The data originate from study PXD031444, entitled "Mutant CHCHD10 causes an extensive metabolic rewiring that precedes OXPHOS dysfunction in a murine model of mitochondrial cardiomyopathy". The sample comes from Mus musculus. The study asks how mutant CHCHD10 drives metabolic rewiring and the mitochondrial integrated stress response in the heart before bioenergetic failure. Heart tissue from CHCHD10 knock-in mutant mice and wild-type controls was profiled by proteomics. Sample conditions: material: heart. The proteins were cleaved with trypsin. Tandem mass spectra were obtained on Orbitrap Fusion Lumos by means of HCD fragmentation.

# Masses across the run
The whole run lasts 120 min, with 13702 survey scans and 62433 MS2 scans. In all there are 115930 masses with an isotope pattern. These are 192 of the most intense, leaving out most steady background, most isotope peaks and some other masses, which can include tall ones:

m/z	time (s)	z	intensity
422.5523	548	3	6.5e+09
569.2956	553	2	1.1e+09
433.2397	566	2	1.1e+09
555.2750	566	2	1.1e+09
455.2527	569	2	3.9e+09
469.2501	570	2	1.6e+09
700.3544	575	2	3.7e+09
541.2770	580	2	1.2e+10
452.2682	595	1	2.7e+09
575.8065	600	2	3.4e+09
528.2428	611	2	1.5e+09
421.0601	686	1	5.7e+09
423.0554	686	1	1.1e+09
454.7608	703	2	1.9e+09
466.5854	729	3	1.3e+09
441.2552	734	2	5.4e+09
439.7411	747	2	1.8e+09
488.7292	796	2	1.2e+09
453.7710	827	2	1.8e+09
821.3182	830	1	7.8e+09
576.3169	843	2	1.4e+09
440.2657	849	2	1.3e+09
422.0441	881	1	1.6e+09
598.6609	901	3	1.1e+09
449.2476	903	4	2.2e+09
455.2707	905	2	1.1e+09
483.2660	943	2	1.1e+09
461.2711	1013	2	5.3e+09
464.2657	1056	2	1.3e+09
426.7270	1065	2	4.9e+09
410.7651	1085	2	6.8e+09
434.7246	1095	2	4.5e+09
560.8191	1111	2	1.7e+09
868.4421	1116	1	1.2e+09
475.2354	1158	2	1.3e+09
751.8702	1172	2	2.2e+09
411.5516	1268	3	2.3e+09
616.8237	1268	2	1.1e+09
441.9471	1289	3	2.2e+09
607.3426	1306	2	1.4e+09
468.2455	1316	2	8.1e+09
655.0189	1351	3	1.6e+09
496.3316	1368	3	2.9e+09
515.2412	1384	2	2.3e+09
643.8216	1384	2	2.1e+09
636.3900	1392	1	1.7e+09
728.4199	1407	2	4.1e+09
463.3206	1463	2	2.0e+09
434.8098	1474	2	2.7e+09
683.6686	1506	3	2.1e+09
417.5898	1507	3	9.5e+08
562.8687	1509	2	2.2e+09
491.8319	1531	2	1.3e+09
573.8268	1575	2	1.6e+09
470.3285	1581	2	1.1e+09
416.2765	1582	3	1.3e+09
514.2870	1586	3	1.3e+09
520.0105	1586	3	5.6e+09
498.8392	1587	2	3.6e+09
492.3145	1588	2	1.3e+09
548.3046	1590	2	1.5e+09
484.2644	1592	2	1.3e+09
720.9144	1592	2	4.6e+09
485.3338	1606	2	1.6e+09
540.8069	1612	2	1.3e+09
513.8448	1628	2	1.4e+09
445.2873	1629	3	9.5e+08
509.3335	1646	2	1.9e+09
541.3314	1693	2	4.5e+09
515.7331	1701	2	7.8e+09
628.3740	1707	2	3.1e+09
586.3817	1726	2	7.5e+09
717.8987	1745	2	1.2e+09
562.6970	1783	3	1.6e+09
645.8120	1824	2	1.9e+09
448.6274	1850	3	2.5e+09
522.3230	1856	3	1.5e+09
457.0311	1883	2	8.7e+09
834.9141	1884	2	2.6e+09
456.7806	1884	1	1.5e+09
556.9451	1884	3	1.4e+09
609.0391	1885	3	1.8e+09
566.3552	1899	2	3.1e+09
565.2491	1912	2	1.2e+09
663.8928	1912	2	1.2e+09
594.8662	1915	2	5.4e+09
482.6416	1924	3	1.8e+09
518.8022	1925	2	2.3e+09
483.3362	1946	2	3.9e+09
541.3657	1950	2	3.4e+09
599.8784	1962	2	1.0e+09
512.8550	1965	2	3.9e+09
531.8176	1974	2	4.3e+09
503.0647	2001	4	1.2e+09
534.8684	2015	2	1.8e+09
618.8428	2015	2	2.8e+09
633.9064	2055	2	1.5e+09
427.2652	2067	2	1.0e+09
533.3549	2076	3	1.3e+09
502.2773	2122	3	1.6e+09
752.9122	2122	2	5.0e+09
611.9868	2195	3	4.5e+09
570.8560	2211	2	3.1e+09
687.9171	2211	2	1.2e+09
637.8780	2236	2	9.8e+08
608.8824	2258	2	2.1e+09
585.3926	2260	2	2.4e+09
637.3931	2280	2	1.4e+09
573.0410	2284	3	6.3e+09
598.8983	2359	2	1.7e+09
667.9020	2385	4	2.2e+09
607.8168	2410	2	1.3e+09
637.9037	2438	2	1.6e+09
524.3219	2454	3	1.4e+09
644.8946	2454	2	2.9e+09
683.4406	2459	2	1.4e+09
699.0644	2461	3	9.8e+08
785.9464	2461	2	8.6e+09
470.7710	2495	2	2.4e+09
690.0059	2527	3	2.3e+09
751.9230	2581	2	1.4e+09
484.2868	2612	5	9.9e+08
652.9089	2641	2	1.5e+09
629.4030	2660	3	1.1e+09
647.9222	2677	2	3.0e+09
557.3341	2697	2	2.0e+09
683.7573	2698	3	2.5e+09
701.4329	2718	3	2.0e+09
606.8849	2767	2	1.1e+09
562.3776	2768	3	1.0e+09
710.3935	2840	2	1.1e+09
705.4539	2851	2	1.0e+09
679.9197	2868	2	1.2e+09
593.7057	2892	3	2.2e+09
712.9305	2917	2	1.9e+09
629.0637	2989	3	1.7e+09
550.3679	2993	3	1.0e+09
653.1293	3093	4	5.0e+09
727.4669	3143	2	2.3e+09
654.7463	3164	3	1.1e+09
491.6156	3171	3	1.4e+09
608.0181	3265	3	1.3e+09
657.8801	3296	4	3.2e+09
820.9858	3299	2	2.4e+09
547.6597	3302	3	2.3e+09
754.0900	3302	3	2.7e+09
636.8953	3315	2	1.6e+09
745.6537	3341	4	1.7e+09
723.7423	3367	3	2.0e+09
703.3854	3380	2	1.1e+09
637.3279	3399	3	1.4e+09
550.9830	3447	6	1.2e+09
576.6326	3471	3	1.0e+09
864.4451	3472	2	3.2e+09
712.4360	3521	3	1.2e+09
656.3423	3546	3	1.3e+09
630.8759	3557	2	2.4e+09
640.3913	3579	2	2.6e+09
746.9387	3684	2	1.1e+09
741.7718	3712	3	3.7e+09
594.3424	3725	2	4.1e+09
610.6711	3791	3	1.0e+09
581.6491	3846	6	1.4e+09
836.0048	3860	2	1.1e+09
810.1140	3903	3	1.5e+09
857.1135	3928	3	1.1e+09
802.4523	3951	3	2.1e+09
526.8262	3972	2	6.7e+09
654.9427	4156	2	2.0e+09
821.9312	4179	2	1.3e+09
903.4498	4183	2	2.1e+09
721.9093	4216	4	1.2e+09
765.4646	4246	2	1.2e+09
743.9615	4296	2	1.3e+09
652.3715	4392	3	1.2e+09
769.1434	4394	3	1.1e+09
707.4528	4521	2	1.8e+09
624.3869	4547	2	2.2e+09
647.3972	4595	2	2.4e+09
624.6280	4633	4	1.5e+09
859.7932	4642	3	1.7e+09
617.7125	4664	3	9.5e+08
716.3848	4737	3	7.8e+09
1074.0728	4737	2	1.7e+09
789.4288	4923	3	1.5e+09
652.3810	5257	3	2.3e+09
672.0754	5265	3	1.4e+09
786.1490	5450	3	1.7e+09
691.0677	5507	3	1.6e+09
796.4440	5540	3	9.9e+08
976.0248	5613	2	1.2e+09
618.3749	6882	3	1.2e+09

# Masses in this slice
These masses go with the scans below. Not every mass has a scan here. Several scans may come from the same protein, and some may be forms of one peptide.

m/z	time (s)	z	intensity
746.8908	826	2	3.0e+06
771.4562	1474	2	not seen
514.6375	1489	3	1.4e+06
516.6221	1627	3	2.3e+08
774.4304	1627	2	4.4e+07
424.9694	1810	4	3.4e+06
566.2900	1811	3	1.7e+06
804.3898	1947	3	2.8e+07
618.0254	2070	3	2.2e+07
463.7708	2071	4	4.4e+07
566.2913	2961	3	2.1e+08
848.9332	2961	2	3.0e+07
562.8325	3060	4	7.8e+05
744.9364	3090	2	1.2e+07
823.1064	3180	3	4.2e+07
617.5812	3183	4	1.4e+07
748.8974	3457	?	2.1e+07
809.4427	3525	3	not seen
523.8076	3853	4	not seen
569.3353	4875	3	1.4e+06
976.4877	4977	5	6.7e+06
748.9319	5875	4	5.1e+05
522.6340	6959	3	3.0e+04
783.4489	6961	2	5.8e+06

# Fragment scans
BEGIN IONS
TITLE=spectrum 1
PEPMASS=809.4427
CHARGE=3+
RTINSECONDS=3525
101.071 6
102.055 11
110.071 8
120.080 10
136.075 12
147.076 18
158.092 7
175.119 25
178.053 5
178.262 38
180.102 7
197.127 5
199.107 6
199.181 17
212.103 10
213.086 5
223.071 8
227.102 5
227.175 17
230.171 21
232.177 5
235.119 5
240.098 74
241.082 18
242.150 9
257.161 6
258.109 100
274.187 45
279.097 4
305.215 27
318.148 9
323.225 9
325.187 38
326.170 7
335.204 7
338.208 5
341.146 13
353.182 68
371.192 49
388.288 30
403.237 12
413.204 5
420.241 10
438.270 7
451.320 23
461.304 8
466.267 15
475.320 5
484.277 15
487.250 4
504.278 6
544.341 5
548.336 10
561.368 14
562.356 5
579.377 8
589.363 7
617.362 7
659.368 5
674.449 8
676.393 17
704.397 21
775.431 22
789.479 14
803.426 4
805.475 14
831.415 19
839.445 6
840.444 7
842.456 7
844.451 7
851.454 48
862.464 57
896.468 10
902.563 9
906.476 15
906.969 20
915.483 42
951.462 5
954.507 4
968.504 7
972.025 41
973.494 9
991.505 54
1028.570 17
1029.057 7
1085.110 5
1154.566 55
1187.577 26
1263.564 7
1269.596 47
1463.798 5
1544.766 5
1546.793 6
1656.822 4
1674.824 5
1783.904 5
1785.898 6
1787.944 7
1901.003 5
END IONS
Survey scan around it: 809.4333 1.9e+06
Candidates, best first:
1. EQILLQK[+304.2071]DYESASLTEVR (prob. 0.99)
Ion assignments:
ion	m/z
immonium Q	101.071
a_1+	102.055
immonium Y	136.075
y_1-NH3+	158.092
y_1+	175.119
internal-IL-CO	199.181
internal-IL	227.175
b_2-H2O+	240.098
b_2-NH3+	241.082
internal-QI	242.150
y_2-NH3+	257.161
b_2+	258.109
y_2+	274.187
internal-DY	279.097
whole tag	305.215
b_3-H2O+	353.182
b_3+	371.192
b_4-H2O+	466.267
b_4+	484.277
y_4-NH3+	487.250
y_4+	504.278
internal-K[+304.2071]D	548.336
internal-QK[+304.2071]	561.368
y_5+	617.362
internal-LQK[+304.2071]	674.449
internal-QK[+304.2071]D	676.393
y_6+	704.397
y_7+	775.431
internal-LQK[+304.2071]D	789.479
internal-K[+304.2071]DYE	840.444
y_12-H2O++	842.456
y_8-H2O+	844.451
y_12++	851.454
y_8+	862.464
b_13-H2O++	896.468
y_13-H2O++	906.476
y_13-NH3++	906.969
y_13++	915.483
y_14++	972.025
y_9-H2O+	973.494
y_9+	991.505
y_15++	1028.570
y_16++	1085.110
y_10+	1154.566
y_11+	1269.596

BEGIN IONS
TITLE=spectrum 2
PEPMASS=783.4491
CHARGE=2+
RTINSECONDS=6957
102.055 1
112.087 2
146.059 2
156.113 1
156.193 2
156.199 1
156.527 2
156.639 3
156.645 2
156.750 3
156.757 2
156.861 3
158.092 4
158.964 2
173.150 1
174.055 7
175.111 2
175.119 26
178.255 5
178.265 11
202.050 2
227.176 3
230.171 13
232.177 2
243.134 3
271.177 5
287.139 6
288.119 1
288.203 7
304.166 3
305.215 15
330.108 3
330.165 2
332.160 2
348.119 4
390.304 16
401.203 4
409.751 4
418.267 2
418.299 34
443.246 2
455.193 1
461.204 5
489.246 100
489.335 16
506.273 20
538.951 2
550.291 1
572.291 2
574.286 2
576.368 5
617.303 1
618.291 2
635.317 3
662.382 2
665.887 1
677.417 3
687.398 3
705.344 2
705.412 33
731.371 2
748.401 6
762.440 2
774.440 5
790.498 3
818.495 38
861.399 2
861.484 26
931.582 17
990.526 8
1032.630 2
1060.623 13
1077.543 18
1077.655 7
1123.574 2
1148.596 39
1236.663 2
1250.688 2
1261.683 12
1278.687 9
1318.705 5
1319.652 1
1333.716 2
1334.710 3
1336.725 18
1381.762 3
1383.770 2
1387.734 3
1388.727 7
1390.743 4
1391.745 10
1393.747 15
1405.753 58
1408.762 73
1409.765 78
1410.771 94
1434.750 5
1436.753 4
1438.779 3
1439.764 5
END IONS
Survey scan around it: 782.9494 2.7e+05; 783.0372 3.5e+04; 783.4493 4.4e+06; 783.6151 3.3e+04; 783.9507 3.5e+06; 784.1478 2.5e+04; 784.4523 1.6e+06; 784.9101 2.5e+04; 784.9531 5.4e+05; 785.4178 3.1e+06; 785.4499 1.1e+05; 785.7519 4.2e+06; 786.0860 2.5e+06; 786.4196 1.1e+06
Candidates, best first:
1. [+304.2071]-LASELLEW[+31.9898]IR (prob. 0.90)
Ion assignments:
ion	m/z
immonium E	102.055
immonium R-NH3	112.087
y_1-NH3+	158.092
y_1+	175.119
internal-LL	227.176
internal-EL	243.134
y_2-NH3+	271.177
internal-ASE	288.119
y_2+	288.203
internal-W[+31.9898]I-CO	304.166
whole tag	305.215
internal-EW[+31.9898]-H2O	330.108
internal-SEL	330.165
internal-W[+31.9898]I	332.160
internal-EW[+31.9898]	348.119
a_1+	390.304
internal-ASEL	401.203
b_1+	418.299
internal-LEW[+31.9898]	461.204
y_3-NH3+	489.246
b_2+	489.335
y_3+	506.273
internal-LLEW[+31.9898]	574.286
b_3+	576.368
y_4-H2O+	617.303
y_4-NH3+	618.291
y_4+	635.317
a_4+	677.417
b_4-H2O+	687.398
b_4+	705.412
y_5-NH3+	731.371
y_5+	748.401
p-H2O++	774.440
a_5+	790.498
b_5+	818.495
y_6+	861.484
b_6+	931.582
y_7+	990.526
a_7+	1032.630
b_7+	1060.623
y_9+	1148.596
a_8+	1250.688
b_8+	1278.687

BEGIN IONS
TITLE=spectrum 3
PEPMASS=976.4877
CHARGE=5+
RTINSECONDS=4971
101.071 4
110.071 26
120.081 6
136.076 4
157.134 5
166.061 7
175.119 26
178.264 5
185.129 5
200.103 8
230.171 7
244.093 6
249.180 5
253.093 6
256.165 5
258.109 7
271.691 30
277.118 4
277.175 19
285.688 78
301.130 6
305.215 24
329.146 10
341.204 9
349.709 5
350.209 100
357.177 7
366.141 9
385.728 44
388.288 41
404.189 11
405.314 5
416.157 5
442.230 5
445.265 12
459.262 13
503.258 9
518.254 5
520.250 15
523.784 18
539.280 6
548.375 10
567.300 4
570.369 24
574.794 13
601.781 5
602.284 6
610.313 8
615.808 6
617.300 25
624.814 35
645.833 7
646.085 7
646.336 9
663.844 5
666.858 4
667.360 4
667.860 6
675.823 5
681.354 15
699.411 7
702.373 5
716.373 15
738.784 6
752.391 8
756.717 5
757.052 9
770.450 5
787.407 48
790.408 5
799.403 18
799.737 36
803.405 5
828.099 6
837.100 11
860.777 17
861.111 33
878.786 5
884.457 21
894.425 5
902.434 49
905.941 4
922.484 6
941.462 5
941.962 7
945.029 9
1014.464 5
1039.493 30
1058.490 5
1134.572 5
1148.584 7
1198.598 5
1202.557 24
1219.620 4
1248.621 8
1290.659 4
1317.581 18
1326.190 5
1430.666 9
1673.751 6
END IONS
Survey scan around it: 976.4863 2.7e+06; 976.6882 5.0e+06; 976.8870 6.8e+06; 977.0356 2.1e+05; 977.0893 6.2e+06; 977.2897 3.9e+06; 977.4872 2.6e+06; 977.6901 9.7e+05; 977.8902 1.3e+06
Candidates, best first:
1. [+304.2071]-KHEAFESDLAAHQDRVEQIAAIAQELNELDYHDAVNVNDR (prob. 0.65)
2. K[+304.2071]HEAFESDLAAHQDRVEQIAAIAQELNELDYHDAVNVNDR (prob. 0.35)
Ion assignments under the best match:
ion	m/z
immonium Q	101.071
immonium H	110.071
immonium F	120.081
immonium Y	136.076
internal-LA-CO	157.134
y_1+	175.119
internal-LA	185.129
internal-AQ	200.103
internal-QD	244.093
internal-HD	253.093
internal-LAA	256.165
internal-EQ	258.109
internal-FE	277.118
b_2-NH3++	277.175
b_2++	285.688
internal-YH	301.130
whole tag	305.215
internal-AQE	329.146
b_3-H2O++	341.204
b_3++	350.209
internal-VEQ	357.177
b_4++	385.728
y_3+	404.189
a_1+	405.314
internal-DYH	416.157
internal-EQIA	442.230
b_5++	459.262
y_4+	503.258
y_9++	520.250
b_6++	523.784
b_7++	567.300
b_2+	570.369
y_10++	601.781
y_10++ isotope	602.284
b_8-H2O++	615.808
y_5+	617.300
b_8++	624.814
b_9++	681.354
b_3+	699.411
y_6+	716.373
b_11++	752.391
b_17+++	756.717
b_17+++ isotope	757.052
b_4+	770.450
y_7+	787.407
b_18+++	799.403
b_18+++ isotope	799.737
b_19+++	837.100
b_20+++	860.777
b_20+++ isotope	861.111
b_21+++	884.457
y_8+	902.434
y_9+	1039.493
b_17++	1134.572
b_18++	1198.598
y_10+	1202.557
b_8+	1248.621
b_20++	1290.659
y_11+	1317.581
b_21++	1326.190
y_12+	1430.666
y_14+	1673.751

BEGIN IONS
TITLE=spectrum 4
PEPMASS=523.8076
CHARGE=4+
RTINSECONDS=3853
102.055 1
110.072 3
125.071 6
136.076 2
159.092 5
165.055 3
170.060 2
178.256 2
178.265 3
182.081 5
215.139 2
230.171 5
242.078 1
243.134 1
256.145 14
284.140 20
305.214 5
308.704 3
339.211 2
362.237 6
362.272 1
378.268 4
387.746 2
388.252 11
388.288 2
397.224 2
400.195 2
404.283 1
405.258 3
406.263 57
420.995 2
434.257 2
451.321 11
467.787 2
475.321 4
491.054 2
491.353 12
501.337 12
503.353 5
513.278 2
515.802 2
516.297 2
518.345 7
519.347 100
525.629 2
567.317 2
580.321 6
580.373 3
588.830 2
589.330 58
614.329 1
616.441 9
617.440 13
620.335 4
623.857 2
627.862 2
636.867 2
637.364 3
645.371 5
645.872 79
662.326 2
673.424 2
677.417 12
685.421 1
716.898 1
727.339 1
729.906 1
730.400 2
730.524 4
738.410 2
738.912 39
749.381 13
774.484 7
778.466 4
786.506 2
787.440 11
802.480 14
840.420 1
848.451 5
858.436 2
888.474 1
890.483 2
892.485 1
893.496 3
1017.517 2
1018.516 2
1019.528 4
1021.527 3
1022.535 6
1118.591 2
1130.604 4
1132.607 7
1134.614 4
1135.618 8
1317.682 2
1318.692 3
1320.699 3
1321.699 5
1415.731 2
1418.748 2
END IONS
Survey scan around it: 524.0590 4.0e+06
Candidates, best first:
1. [+304.2071]-TIPWLENRTPEK[+304.2071] (prob. 0.99)
Ion assignments:
ion	m/z
immonium E	102.055
immonium W	159.092
internal-LE-CO	215.139
internal-LE	243.134
internal-PW-CO	256.145
internal-PW	284.140
whole tag	305.214
y_3++	339.211
a_1+	378.268
internal-IPW	397.224
internal-ENR	400.195
b_1+	406.263
y_1+	451.321
y_5++	467.787
a_2+	491.353
b_2-H2O+	501.337
internal-LENR	513.278
y_6-H2O++	515.802
y_6-NH3++	516.297
b_2+	519.347
y_7-H2O++	580.321
y_7++	589.330
y_8-H2O++	636.867
y_8-NH3++	637.364
y_8++	645.872
y_3+	677.417
y_9-H2O++	729.906
y_9-NH3++	730.400
y_9++	738.912
a_4+	774.484
y_4+	778.466
y_10++	787.440
b_4+	802.480

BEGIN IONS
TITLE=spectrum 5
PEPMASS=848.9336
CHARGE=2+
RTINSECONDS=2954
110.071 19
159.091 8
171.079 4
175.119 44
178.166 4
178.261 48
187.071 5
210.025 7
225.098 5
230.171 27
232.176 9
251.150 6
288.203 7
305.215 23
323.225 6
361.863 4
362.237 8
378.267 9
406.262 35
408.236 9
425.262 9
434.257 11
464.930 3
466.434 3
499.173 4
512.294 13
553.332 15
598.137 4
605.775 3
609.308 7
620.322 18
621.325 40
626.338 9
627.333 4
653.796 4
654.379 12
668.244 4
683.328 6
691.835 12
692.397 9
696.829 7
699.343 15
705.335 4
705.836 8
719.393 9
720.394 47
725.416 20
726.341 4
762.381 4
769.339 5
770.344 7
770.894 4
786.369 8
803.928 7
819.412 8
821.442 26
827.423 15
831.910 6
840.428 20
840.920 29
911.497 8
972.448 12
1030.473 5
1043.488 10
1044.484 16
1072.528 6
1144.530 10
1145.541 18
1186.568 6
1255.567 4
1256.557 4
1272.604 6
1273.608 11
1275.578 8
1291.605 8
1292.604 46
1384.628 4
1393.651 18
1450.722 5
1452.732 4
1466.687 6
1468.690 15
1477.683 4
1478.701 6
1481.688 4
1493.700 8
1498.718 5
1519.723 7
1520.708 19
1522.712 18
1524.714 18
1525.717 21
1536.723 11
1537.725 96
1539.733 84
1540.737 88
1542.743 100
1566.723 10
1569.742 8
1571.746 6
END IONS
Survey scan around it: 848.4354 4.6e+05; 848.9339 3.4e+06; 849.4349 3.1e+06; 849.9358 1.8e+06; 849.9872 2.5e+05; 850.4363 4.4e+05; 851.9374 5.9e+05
Candidates, best first:
1. [+304.2071]-TFTAWC[+57.0215]NSHLR (prob. 0.99)
Ion assignments:
ion	m/z
immonium H	110.071
immonium W	159.091
y_1+	175.119
y_2+	288.203
whole tag	305.215
a_1+	378.267
b_1+	406.262
y_3-NH3+	408.236
y_3+	425.262
internal-C[+57.0215]NSH	499.173
y_4+	512.294
b_2+	553.332
y_5-NH3+	609.308
y_5+	626.338
b_3+	654.379
b_9++	705.335
b_4+	725.416
y_6-NH3+	769.339
y_6+	786.369
b_5+	911.497
y_7+	972.448
y_8+	1043.488
y_9+	1144.530
b_8-NH3+	1255.567
b_8+	1272.604
y_10+	1291.605

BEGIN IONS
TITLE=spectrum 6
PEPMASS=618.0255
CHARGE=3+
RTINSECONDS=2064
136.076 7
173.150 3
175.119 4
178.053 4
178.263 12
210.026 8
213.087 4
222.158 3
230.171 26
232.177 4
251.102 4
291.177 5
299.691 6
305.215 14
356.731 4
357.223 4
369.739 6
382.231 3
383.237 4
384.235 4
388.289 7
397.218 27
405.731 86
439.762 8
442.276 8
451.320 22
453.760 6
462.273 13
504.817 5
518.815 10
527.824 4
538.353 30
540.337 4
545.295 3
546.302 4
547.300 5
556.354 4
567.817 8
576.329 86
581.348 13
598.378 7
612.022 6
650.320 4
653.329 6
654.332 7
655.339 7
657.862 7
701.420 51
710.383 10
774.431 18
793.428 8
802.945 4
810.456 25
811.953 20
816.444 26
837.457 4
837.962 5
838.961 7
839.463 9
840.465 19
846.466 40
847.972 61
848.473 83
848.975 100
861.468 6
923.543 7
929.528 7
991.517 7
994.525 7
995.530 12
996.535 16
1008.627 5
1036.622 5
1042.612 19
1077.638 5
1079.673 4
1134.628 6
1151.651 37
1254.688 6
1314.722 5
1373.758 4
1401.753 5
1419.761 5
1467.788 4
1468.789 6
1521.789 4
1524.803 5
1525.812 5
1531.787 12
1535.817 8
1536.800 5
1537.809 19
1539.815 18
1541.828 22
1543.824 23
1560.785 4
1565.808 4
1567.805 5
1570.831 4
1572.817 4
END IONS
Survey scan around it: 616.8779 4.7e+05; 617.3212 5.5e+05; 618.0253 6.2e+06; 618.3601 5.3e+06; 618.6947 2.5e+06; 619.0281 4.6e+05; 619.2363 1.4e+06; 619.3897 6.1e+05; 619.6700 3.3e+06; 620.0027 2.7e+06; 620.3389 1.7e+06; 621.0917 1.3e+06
Candidates, best first:
1. [+304.2071]-HRPDLIDYSK[+304.2071] (prob. 0.99)
Ion assignments:
ion	m/z
immonium Y	136.076
internal-PD	213.087
internal-YS	251.102
b_2-NH3++	291.177
b_2++	299.691
whole tag	305.215
b_4-NH3++	397.218
b_4++	405.731
b_1+	442.276
y_1+	451.320
b_5-NH3++	453.760
b_5++	462.273
b_6++	518.815
y_2+	538.353
b_7-NH3++	567.817
b_7++	576.329
b_2-NH3+	581.348
b_2+	598.378
p-H2O+++	612.022
b_8++	657.862
y_3+	701.420
b_4-NH3+	793.428
b_4+	810.456
y_4+	816.444
b_5+	923.543
y_5+	929.528
a_6+	1008.627
b_6+	1036.622
y_6+	1042.612
b_7-NH3+	1134.628
b_7+	1151.651
y_8+	1254.688
b_8+	1314.722
a_9+	1373.758
b_9+	1401.753

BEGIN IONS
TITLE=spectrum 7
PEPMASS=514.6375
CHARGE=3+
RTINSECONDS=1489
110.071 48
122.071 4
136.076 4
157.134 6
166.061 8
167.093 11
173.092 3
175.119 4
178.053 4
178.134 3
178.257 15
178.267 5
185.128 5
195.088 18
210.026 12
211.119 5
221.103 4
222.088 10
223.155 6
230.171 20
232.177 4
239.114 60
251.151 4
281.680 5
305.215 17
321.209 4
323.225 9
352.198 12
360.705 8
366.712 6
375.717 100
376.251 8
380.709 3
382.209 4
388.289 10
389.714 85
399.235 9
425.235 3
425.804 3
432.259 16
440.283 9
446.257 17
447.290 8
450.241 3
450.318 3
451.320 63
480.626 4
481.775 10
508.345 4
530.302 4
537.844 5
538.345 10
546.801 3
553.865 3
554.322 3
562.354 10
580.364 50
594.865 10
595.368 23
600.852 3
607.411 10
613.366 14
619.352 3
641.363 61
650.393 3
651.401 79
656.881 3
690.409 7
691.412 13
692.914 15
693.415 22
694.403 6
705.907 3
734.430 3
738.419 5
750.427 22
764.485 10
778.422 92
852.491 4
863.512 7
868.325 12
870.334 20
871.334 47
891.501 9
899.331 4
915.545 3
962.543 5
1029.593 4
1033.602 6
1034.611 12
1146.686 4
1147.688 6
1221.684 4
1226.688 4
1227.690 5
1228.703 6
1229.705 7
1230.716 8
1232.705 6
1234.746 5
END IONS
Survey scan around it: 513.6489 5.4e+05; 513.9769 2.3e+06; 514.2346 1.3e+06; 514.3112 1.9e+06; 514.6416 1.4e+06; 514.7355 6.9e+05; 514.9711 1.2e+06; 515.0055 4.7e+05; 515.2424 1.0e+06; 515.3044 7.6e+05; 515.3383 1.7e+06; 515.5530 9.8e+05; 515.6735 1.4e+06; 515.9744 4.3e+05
Candidates, best first:
1. LERLEHLAEK[+304.2071] (prob. 0.99)
Ion assignments:
ion	m/z
immonium H	110.071
internal-LA-CO	157.134
internal-LA	185.128
internal-HL-CO	223.155
internal-HL	251.151
y_2-H2O++	281.680
whole tag	305.215
b_6-H2O++	380.709
b_3-NH3+	382.209
b_6++	389.714
b_3+	399.235
b_7++	446.257
y_1+	451.320
b_8++	481.775
y_2-H2O+	562.354
y_2+	580.364
a_5+	613.366
b_5+	641.363
y_8++	650.393
y_3+	651.401
y_9-H2O++	705.907
a_6+	750.427
y_4+	764.485
b_6+	778.422
a_7+	863.512
b_7+	891.501
b_8+	962.543

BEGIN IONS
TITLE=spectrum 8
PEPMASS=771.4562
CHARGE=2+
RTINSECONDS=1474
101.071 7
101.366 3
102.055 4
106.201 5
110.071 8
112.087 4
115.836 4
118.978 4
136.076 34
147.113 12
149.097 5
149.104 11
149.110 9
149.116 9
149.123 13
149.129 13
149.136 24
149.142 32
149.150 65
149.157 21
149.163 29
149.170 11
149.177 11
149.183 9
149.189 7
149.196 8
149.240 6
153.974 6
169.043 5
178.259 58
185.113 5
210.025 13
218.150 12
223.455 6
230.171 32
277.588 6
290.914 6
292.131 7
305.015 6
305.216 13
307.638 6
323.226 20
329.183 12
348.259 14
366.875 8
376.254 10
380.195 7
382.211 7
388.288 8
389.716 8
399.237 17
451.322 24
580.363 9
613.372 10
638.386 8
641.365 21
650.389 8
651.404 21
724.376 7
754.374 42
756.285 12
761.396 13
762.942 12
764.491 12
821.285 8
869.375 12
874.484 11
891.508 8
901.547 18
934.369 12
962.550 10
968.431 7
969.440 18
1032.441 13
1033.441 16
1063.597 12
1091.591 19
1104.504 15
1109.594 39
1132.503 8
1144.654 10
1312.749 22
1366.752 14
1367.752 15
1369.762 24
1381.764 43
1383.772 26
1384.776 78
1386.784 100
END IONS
The same neutral mass as scan 7, at another charge and at about the same time. The peaks in common include scan 7's b_6++, b_7+, b_8+, y_1+, y_2+, y_3+, y_4+ and y_8++.
Candidates, best first:
1. LERLEHLAEK[+304.2071] (prob. 0.99)
Ion assignments:
ion	m/z
immonium E	102.055
immonium H	110.071
immonium R-NH3	112.087
whole tag	305.216
b_3-NH3+	382.211
b_6++	389.716
b_3+	399.237
y_1+	451.322
y_2+	580.363
a_5+	613.372
b_5+	641.365
y_8++	650.389
y_3+	651.404
b_6-NH3+	761.396
p-NH3++	762.942
y_4+	764.491
b_7-NH3+	874.484
b_7+	891.508
y_5+	901.547
b_8+	962.550
a_9+	1063.597
b_9+	1091.591

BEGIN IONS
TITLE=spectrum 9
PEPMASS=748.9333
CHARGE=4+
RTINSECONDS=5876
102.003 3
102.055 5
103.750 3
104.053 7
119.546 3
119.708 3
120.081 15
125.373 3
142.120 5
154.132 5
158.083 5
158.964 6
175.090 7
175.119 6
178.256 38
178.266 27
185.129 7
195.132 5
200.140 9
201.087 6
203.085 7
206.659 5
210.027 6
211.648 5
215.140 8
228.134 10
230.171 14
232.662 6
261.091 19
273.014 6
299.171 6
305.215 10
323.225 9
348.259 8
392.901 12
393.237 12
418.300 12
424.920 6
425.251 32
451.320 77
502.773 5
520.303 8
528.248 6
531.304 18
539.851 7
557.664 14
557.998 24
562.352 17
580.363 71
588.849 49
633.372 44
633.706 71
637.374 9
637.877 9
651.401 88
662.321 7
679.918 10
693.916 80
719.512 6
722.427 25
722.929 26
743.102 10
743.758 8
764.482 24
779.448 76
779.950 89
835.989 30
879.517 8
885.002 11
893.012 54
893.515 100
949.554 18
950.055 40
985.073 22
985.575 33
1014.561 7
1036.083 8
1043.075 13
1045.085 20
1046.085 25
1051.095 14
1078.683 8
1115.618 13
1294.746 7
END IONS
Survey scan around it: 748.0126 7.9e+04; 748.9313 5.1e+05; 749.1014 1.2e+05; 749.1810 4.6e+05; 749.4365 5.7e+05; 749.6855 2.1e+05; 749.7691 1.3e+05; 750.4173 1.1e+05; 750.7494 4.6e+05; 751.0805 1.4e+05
Candidates, best first:
1. [+304.2071]-LNK[+304.2071]D[-18.0106]DPIGNINLAMEIAEK[+304.2071] (prob. 0.45)
2. [+304.2071]-LNK[+304.2071]DD[-18.0106]PIGNINLAMEIAEK[+304.2071] (prob. 0.45)
Ion assignments under the best match:
ion	m/z
immonium E	102.055
immonium M	104.053
internal-AM-CO	175.090
internal-LA	185.129
internal-NI-CO	200.140
internal-AE	201.087
internal-AM	203.085
internal-NI	228.134
internal-ME	261.091
internal-NLA	299.171
whole tag	305.215
b_1+	418.300
y_1+	451.320
y_2-H2O+	562.352
y_2+	580.363
b_5++	588.849
b_6++	637.374
b_6++ isotope	637.877
y_3+	651.401
b_7++	693.916
b_8++	722.427
b_8++ isotope	722.929
y_4+	764.482
b_9++	779.448
b_9++ isotope	779.950
b_10++	835.989
b_11++	893.012
b_11++ isotope	893.515
b_12++	949.554
b_13++	985.073
b_13++ isotope	985.575

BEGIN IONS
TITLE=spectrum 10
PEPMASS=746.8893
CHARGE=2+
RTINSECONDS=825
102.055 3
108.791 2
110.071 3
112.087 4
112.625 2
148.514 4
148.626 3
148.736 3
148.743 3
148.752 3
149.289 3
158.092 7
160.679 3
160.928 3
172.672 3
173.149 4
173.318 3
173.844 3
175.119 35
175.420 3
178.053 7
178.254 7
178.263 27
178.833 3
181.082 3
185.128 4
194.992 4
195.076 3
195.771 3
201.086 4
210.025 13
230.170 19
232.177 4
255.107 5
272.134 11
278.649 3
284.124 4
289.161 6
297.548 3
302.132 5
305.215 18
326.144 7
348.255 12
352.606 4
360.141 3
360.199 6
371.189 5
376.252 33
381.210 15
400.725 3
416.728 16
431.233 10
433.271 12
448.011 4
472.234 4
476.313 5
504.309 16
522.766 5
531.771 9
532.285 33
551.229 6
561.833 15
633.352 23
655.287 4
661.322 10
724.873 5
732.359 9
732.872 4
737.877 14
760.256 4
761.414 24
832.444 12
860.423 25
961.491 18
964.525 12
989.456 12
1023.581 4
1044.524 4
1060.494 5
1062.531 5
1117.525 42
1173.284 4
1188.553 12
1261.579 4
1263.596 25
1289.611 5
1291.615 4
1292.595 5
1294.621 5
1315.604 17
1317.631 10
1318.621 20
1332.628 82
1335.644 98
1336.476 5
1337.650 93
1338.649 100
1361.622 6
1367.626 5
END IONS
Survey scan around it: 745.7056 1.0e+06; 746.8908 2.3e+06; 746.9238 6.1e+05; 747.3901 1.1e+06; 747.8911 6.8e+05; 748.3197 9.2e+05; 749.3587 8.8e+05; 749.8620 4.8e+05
Candidates, best first:
1. [+304.2071]-AGAEQAETAANR (prob. 0.99)
Ion assignments:
ion	m/z
immonium E	102.055
immonium R-NH3	112.087
y_1-NH3+	158.092
y_1+	175.119
y_2-NH3+	272.134
internal-AET-H2O	284.124
y_2+	289.161
internal-AET	302.132
whole tag	305.215
a_1+	348.255
y_3+	360.199
b_1+	376.252
y_4+	431.233
b_2+	433.271
a_3+	476.313
b_3+	504.309
y_5+	532.285
b_4+	633.352
y_6+	661.322
y_7+	732.359
p-H2O++	737.877
b_5+	761.414
b_6+	832.444
y_8+	860.423
b_7+	961.491
y_9+	989.456
b_8-H2O+	1044.524
y_10+	1060.494
b_8+	1062.531
y_11+	1117.525

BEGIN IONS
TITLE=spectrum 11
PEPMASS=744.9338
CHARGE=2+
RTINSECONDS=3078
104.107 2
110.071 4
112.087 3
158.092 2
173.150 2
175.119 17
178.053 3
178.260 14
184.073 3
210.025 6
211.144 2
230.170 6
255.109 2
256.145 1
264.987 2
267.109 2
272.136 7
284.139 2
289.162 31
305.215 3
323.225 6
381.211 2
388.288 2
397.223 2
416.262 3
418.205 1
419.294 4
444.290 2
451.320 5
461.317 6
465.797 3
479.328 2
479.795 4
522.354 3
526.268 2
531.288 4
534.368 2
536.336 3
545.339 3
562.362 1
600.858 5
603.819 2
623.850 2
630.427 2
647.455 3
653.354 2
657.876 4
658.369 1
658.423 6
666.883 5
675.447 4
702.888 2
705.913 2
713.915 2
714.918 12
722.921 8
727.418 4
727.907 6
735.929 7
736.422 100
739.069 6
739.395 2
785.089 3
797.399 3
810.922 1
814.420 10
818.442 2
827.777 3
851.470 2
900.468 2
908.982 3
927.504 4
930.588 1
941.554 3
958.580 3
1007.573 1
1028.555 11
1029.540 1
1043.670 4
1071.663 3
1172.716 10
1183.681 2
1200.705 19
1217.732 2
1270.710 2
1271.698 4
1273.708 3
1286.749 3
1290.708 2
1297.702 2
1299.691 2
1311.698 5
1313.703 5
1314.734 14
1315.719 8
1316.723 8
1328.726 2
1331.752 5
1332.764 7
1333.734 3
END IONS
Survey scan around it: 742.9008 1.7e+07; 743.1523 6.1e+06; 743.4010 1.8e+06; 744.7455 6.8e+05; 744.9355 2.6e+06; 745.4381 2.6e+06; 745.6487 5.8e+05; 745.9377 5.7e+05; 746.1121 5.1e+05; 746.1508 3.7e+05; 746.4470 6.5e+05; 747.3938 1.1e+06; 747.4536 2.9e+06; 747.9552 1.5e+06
Candidates, best first:
1. [+304.2071]-RTIPWLENR (prob. 0.99)
Ion assignments:
ion	m/z
immonium R-NH3	112.087
y_1-NH3+	158.092
y_1+	175.119
internal-IP	211.144
internal-PW-CO	256.145
y_2-NH3+	272.136
internal-PW	284.139
y_2+	289.162
whole tag	305.215
internal-IPW	397.223
y_3+	418.205
b_1+	461.317
b_5++	479.795
internal-PWLE	526.268
y_4+	531.288
a_2+	534.368
b_6++	536.336
b_2-NH3+	545.339
b_2+	562.362
b_7++	600.858
a_3+	647.455
b_8++	657.876
b_3-NH3+	658.423
b_3+	675.447
p-H2O++	735.929
p-NH3++	736.422
y_6-NH3+	797.399
y_6+	814.420
y_7+	927.504
a_5+	930.588
b_5-NH3+	941.554
b_5+	958.580
y_8+	1028.555
a_6+	1043.670
b_6+	1071.663
a_7+	1172.716
b_7-NH3+	1183.681
b_7+	1200.705

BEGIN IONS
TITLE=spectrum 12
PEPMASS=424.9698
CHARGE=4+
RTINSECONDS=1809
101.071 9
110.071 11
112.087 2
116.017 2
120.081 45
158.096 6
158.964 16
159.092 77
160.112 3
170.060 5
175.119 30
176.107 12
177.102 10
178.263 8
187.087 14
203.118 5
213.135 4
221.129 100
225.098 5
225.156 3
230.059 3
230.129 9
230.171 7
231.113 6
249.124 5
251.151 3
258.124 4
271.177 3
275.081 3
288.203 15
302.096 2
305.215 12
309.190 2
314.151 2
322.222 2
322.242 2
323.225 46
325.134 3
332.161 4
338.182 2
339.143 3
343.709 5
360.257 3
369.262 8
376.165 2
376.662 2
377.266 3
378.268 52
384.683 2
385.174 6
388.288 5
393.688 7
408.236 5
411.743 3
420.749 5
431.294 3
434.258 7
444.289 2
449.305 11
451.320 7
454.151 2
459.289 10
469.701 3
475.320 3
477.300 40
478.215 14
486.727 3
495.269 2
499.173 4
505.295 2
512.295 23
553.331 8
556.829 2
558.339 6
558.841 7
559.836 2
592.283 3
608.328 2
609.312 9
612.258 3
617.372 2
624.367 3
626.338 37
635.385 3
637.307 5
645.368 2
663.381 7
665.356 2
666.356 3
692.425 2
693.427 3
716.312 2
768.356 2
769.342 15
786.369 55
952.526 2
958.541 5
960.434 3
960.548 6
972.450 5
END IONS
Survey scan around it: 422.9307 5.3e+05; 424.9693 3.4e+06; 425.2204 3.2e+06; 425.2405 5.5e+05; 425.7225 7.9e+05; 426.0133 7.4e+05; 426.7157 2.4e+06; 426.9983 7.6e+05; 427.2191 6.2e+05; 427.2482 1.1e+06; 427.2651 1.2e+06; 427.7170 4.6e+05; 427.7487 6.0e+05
The same neutral mass as scan 5, in a different charge state, but 19 min earlier. The peaks in common include that scan's b_2+, y_1+, y_2+, y_4+, y_5+, y_6+ and y_7+.
Candidates, best first:
1. [+304.2071]-TFTAWC[+57.0215]NSHLR (prob. 0.99)
Ion assignments:
ion	m/z
immonium H	110.071
immonium R-NH3	112.087
immonium F	120.081
immonium W	159.092
y_1+	175.119
y_3++	213.135
internal-FT-CO	221.129
internal-SH	225.098
internal-AW-CO	230.129
internal-FT-H2O	231.113
internal-FT	249.124
internal-HL	251.151
internal-AW	258.124
y_2-NH3+	271.177
internal-C[+57.0215]N	275.081
y_2+	288.203
whole tag	305.215
internal-SHL	338.182
internal-NSH	339.143
a_1+	378.268
y_6-H2O++	384.683
y_6-NH3++	385.174
y_6++	393.688
y_3-NH3+	408.236
y_7-NH3++	478.215
y_7++	486.727
y_4-NH3+	495.269
internal-C[+57.0215]NSH	499.173
y_4+	512.295
b_2+	553.331
y_5-H2O+	608.328
y_5-NH3+	609.312
y_5+	626.338
y_6-H2O+	768.356
y_6-NH3+	769.342
y_6+	786.369
y_7+	972.450

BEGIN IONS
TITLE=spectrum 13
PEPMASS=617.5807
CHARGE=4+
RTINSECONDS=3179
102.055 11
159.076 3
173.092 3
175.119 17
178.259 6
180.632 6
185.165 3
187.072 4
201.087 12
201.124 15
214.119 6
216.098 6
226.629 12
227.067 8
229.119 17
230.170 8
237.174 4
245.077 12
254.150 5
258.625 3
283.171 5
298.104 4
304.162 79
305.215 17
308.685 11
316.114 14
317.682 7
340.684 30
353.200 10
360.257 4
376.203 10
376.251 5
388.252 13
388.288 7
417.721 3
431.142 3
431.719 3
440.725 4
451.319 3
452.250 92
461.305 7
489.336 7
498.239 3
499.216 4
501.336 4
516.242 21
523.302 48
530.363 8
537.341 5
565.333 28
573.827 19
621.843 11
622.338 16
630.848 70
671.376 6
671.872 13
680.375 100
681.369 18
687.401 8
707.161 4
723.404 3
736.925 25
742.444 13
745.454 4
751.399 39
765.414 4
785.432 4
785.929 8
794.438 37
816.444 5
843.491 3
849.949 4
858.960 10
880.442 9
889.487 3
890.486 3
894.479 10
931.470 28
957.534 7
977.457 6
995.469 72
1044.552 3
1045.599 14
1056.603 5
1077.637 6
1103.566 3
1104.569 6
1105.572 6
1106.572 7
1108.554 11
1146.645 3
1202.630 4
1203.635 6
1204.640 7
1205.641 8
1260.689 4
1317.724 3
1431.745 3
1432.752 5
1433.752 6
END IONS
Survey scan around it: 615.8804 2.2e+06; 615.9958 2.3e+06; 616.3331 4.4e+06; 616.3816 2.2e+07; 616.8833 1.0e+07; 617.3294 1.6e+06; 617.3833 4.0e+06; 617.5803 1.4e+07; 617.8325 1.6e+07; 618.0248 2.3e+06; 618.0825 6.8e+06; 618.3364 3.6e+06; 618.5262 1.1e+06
Candidates, best first:
1. [+304.2071]-M[+15.9949]LDAEDIVNTPK[+304.2071]PDER (prob. 0.99)
Ion assignments:
ion	m/z
immonium E	102.055
internal-DA-CO	159.076
internal-AE-CO	173.092
y_1+	175.119
internal-DA	187.072
internal-AE	201.087
internal-LD-CO	201.124
internal-VN	214.119
internal-NT	216.098
internal-ED-H2O	227.067
internal-LD	229.119
internal-ED	245.077
y_4++	258.625
internal-DAE-H2O	298.104
y_2+	304.162
whole tag	305.215
internal-DAE	316.114
internal-DAED	431.142
b_1+	452.250
y_4-NH3+	499.216
b_2-CH4SO+	501.336
y_4+	516.242
y_6++	523.302
internal-PK[+304.2071]	530.363
a_2+	537.341
b_2+	565.333
y_7++	573.827
y_8-H2O++	621.843
y_8-NH3++	622.338
y_8++	630.848
y_9-H2O++	671.376
y_9-NH3++	671.872
b_4-CH4SO+	687.401
a_4+	723.404
y_10++	736.925
internal-PK[+304.2071]PD	742.444
internal-NTPK[+304.2071]	745.454
b_4+	751.399
y_11-H2O++	785.432
y_11-NH3++	785.929
y_11++	794.438
b_5-CH4SO+	816.444
y_12-H2O++	849.949
y_12++	858.960
b_5+	880.442
y_13++	894.479
b_6-CH4SO+	931.470
b_6-H2O+	977.457
b_6+	995.469
b_7-CH4SO+	1044.552
y_6+	1045.599
b_7+	1108.554
y_7+	1146.645
y_8+	1260.689

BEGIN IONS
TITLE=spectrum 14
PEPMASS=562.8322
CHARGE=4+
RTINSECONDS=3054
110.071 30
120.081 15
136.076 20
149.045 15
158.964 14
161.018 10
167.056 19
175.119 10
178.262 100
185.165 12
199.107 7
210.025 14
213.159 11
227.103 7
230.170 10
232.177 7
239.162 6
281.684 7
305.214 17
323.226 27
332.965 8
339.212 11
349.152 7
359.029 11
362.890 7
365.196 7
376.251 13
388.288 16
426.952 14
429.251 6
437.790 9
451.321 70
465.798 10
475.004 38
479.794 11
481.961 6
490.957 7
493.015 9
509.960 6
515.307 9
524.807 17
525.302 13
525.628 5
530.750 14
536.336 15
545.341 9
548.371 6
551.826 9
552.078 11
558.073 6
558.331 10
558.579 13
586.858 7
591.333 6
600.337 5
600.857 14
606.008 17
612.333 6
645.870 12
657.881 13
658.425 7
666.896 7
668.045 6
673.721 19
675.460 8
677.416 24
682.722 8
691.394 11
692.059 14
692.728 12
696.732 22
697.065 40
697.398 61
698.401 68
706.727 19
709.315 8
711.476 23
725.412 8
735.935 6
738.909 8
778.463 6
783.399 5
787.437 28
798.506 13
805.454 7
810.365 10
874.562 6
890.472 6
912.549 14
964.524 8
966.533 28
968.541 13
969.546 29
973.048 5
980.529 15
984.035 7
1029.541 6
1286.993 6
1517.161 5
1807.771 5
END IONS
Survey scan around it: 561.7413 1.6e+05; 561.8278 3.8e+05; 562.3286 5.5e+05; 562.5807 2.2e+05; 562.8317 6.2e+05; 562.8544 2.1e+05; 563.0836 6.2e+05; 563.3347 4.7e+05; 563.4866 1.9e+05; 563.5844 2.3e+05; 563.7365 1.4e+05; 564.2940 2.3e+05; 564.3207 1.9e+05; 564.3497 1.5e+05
Relative to scan 4, the neutral mass is about 156.10 Da heavier. The peaks in common include scan 4's y_1+, y_3+, y_3++, y_4+, y_8++, y_9++ and y_10++.
Candidates, best first:
1. [+304.2071]-RTIPWLENRTPEK[+304.2071] (prob. 0.99)
Ion assignments:
ion	m/z
b_2++	281.684
whole tag	305.214
y_3++	339.212
y_1+	451.321
b_5++	479.794
b_9+++	490.957
y_6++	524.807
b_6++	536.336
b_2-NH3+	545.341
p-H2O++++	558.331
p-NH3++++	558.579
b_7++	600.857
y_8++	645.870
b_8++	657.881
b_3-NH3+	658.425
y_3+	677.416
b_9++	735.935
y_9++	738.909
y_4+	778.463
y_10++	787.437

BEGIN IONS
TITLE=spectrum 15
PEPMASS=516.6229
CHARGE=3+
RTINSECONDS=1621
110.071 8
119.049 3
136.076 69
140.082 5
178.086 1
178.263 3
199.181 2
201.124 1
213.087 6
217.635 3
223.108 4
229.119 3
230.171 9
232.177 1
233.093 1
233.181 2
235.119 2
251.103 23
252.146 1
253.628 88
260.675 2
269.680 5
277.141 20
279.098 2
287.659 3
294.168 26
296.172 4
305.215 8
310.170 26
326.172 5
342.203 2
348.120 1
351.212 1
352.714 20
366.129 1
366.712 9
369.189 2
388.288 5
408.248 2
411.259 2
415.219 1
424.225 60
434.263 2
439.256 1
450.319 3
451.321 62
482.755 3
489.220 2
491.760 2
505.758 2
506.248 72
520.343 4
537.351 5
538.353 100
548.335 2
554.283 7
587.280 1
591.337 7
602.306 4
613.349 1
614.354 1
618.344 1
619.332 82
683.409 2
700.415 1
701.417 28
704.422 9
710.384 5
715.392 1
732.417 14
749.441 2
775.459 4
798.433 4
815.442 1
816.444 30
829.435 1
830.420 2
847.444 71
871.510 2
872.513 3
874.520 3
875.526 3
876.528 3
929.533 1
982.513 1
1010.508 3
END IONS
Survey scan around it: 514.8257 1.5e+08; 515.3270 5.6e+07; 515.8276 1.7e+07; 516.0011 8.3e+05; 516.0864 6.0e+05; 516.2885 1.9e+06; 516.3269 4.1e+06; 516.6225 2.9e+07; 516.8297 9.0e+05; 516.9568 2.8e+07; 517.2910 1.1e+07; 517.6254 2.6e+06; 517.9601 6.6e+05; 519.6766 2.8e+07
Compared with scan 6, this peptide measures about 304.21 Da lighter. The peaks in common include that scan's y_1+, y_2+, y_3+, y_4+ and y_5+. Shifted by that mass, divided by the ion's charge: scan 6's b_2+ to 294.168, b_4+ to 506.248, b_4++ to 253.628, b_5+ to 619.332, b_5++ to 310.170.
Candidates, best first:
1. HRPDLIDYSK[+304.2071] (prob. 0.99)
Ion assignments:
ion	m/z
immonium H	110.071
immonium Y	136.076
internal-DL-CO	201.124
internal-PD	213.087
internal-YS-CO	223.108
internal-DL	229.119
internal-YS-H2O	233.093
internal-YS	251.103
b_4++	253.628
y_2-H2O++	260.675
y_2++	269.680
b_2-NH3+	277.141
internal-DY	279.098
b_2+	294.168
whole tag	305.215
b_5++	310.170
internal-PDL	326.172
y_3-H2O++	342.203
internal-DYS-H2O	348.120
y_3++	351.212
internal-DYS	366.129
b_6++	366.712
internal-RPD	369.189
b_7-H2O++	415.219
b_7++	424.225
internal-PDLI	439.256
y_1+	451.321
b_4-NH3+	489.220
b_8++	505.758
b_4+	506.248
y_2-H2O+	520.343
y_2+	538.353
internal-PDLID	554.283
a_5+	591.337
b_5-NH3+	602.306
b_5+	619.332
y_3-H2O+	683.409
y_3+	701.417
a_6+	704.422
b_6-NH3+	715.392
b_6+	732.417
y_4-H2O+	798.433
y_4+	816.444
b_7-H2O+	829.435
b_7-NH3+	830.420
b_7+	847.444
y_5+	929.533
a_8+	982.513
b_8+	1010.508

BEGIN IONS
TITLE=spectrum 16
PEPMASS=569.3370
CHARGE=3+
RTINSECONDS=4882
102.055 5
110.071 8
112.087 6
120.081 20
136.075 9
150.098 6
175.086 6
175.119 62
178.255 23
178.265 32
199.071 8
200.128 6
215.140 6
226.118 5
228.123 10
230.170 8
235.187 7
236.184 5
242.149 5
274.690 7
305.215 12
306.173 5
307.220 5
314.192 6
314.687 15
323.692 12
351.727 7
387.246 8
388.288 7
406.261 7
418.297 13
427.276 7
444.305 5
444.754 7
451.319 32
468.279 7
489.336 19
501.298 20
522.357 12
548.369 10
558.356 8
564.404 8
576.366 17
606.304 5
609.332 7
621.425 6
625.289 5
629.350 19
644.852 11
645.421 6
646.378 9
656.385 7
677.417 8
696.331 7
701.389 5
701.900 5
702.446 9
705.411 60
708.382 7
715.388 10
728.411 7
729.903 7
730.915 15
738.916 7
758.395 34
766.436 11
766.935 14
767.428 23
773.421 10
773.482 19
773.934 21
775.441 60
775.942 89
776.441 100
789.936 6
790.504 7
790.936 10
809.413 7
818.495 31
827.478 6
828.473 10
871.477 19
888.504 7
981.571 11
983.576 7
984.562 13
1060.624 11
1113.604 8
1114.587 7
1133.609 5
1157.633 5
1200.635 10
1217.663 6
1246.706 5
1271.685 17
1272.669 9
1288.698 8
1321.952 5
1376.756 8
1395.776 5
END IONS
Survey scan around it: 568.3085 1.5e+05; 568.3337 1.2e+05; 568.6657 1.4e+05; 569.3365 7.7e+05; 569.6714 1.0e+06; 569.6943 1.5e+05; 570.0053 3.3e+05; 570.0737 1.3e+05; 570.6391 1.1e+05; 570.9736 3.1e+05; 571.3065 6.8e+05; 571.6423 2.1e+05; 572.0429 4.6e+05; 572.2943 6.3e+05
Compared with scan 2, this peptide measures about 140.11 Da heavier. Recurring here: scan 2's b_1+, b_2+, b_3+, b_4+, b_5+, b_7+ and y_1+. Shifted by that mass: scan 2's y_3+ to 646.378 (y_4+ here), y_5+ to 888.504 (y_6+ here), y_9+ to 1288.698 (y_10+ here).
Candidates, best first:
1. [+304.2071]-LASELLEW[+15.9949]IRR (prob. 0.75)
2. anything else (prob. 0.25)
Ion assignments:
ion	m/z
immonium E	102.055
immonium R-NH3	112.087
y_1+	175.119
whole tag	305.215
y_2-NH3+	314.192
y_4++	323.692
b_1+	418.297
y_3-NH3+	427.276
y_3+	444.305
y_6++	444.754
b_2+	489.336
y_7++	501.298
a_3+	548.369
b_3-H2O+	558.356
b_3+	576.366
y_9++	609.332
y_4-NH3+	629.350
y_10++	644.852
y_4+	646.378
a_4+	677.417
b_4+	705.411
y_5-NH3+	758.395
b_10++	766.436
b_10++ isotope	766.935
b_5+	818.495
y_6-NH3+	871.477
y_6+	888.504
y_7-H2O+	983.576
y_7-NH3+	984.562
b_7+	1060.624
y_8-NH3+	1113.604
y_9-NH3+	1200.635
y_9+	1217.663
y_10-NH3+	1271.685
y_10+	1288.698

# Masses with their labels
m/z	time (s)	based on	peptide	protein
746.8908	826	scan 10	[+304.2071]-AGAEQAETAANR	Actn2 (or a close relative)
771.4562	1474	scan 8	LERLEHLAEK[+304.2071]	Actn2
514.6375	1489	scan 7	LERLEHLAEK[+304.2071]	Actn2
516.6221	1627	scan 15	HRPDLIDYSK[+304.2071]	Actn2
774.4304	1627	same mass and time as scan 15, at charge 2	HRPDLIDYSK[+304.2071]	Actn2
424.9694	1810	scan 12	[+304.2071]-TFTAWC[+57.0215]NSHLR	Actn2 (or a close relative)
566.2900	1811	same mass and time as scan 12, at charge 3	[+304.2071]-TFTAWC[+57.0215]NSHLR	Actn2 (or a close relative)
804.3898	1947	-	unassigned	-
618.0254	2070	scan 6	[+304.2071]-HRPDLIDYSK[+304.2071]	Actn2
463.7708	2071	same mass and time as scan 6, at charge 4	[+304.2071]-HRPDLIDYSK[+304.2071]	Actn2
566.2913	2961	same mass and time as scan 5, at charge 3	[+304.2071]-TFTAWC[+57.0215]NSHLR	Actn2 (or a close relative)
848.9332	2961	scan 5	[+304.2071]-TFTAWC[+57.0215]NSHLR	Actn2 (or a close relative)
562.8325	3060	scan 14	[+304.2071]-RTIPWLENRTPEK[+304.2071]	Actn2
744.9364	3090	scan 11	[+304.2071]-RTIPWLENR	Actn2 (or a close relative)
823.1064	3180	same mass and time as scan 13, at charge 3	[+304.2071]-M[+15.9949]LDAEDIVNTPK[+304.2071]PDER	Actn2
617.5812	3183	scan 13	[+304.2071]-M[+15.9949]LDAEDIVNTPK[+304.2071]PDER	Actn2
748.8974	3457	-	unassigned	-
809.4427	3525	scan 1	EQILLQK[+304.2071]DYESASLTEVR	Actn2
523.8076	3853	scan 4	[+304.2071]-TIPWLENRTPEK[+304.2071]	Actn2
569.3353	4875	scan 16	[+304.2071]-LASELLEW[+15.9949]IRR (uncertain)	Actn2 (or a close relative), if the peptide is right
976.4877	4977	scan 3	[+304.2071]-KHEAFESDLAAHQDRVEQIAAIAQELNELDYHDAVNVNDR (site uncertain)	Actn2
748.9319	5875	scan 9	[+304.2071]-LNK[+304.2071]D[-18.0106]DPIGNINLAMEIAEK[+304.2071] (site uncertain)	Actn2
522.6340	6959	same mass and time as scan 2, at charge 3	[+304.2071]-LASELLEW[+31.9898]IR	Actn2 (or a close relative)
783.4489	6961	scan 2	[+304.2071]-LASELLEW[+31.9898]IR	Actn2 (or a close relative)

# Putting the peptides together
- Scans 1, 2, 3, 4, 5, 6, 7, 8, 9, 10, 11, 12, 13, 14 and 15: 12 peptides of Alpha-actinin-2 (Actn2, Q9JI91). These scans cover residues 43-53, 193-221, 228-243, 257-268, 289-311, 396-405, 421-438 and 443-482 of its 894 residues. 4 of the peptides could also come from a close relative. Scan 16 may belong here too.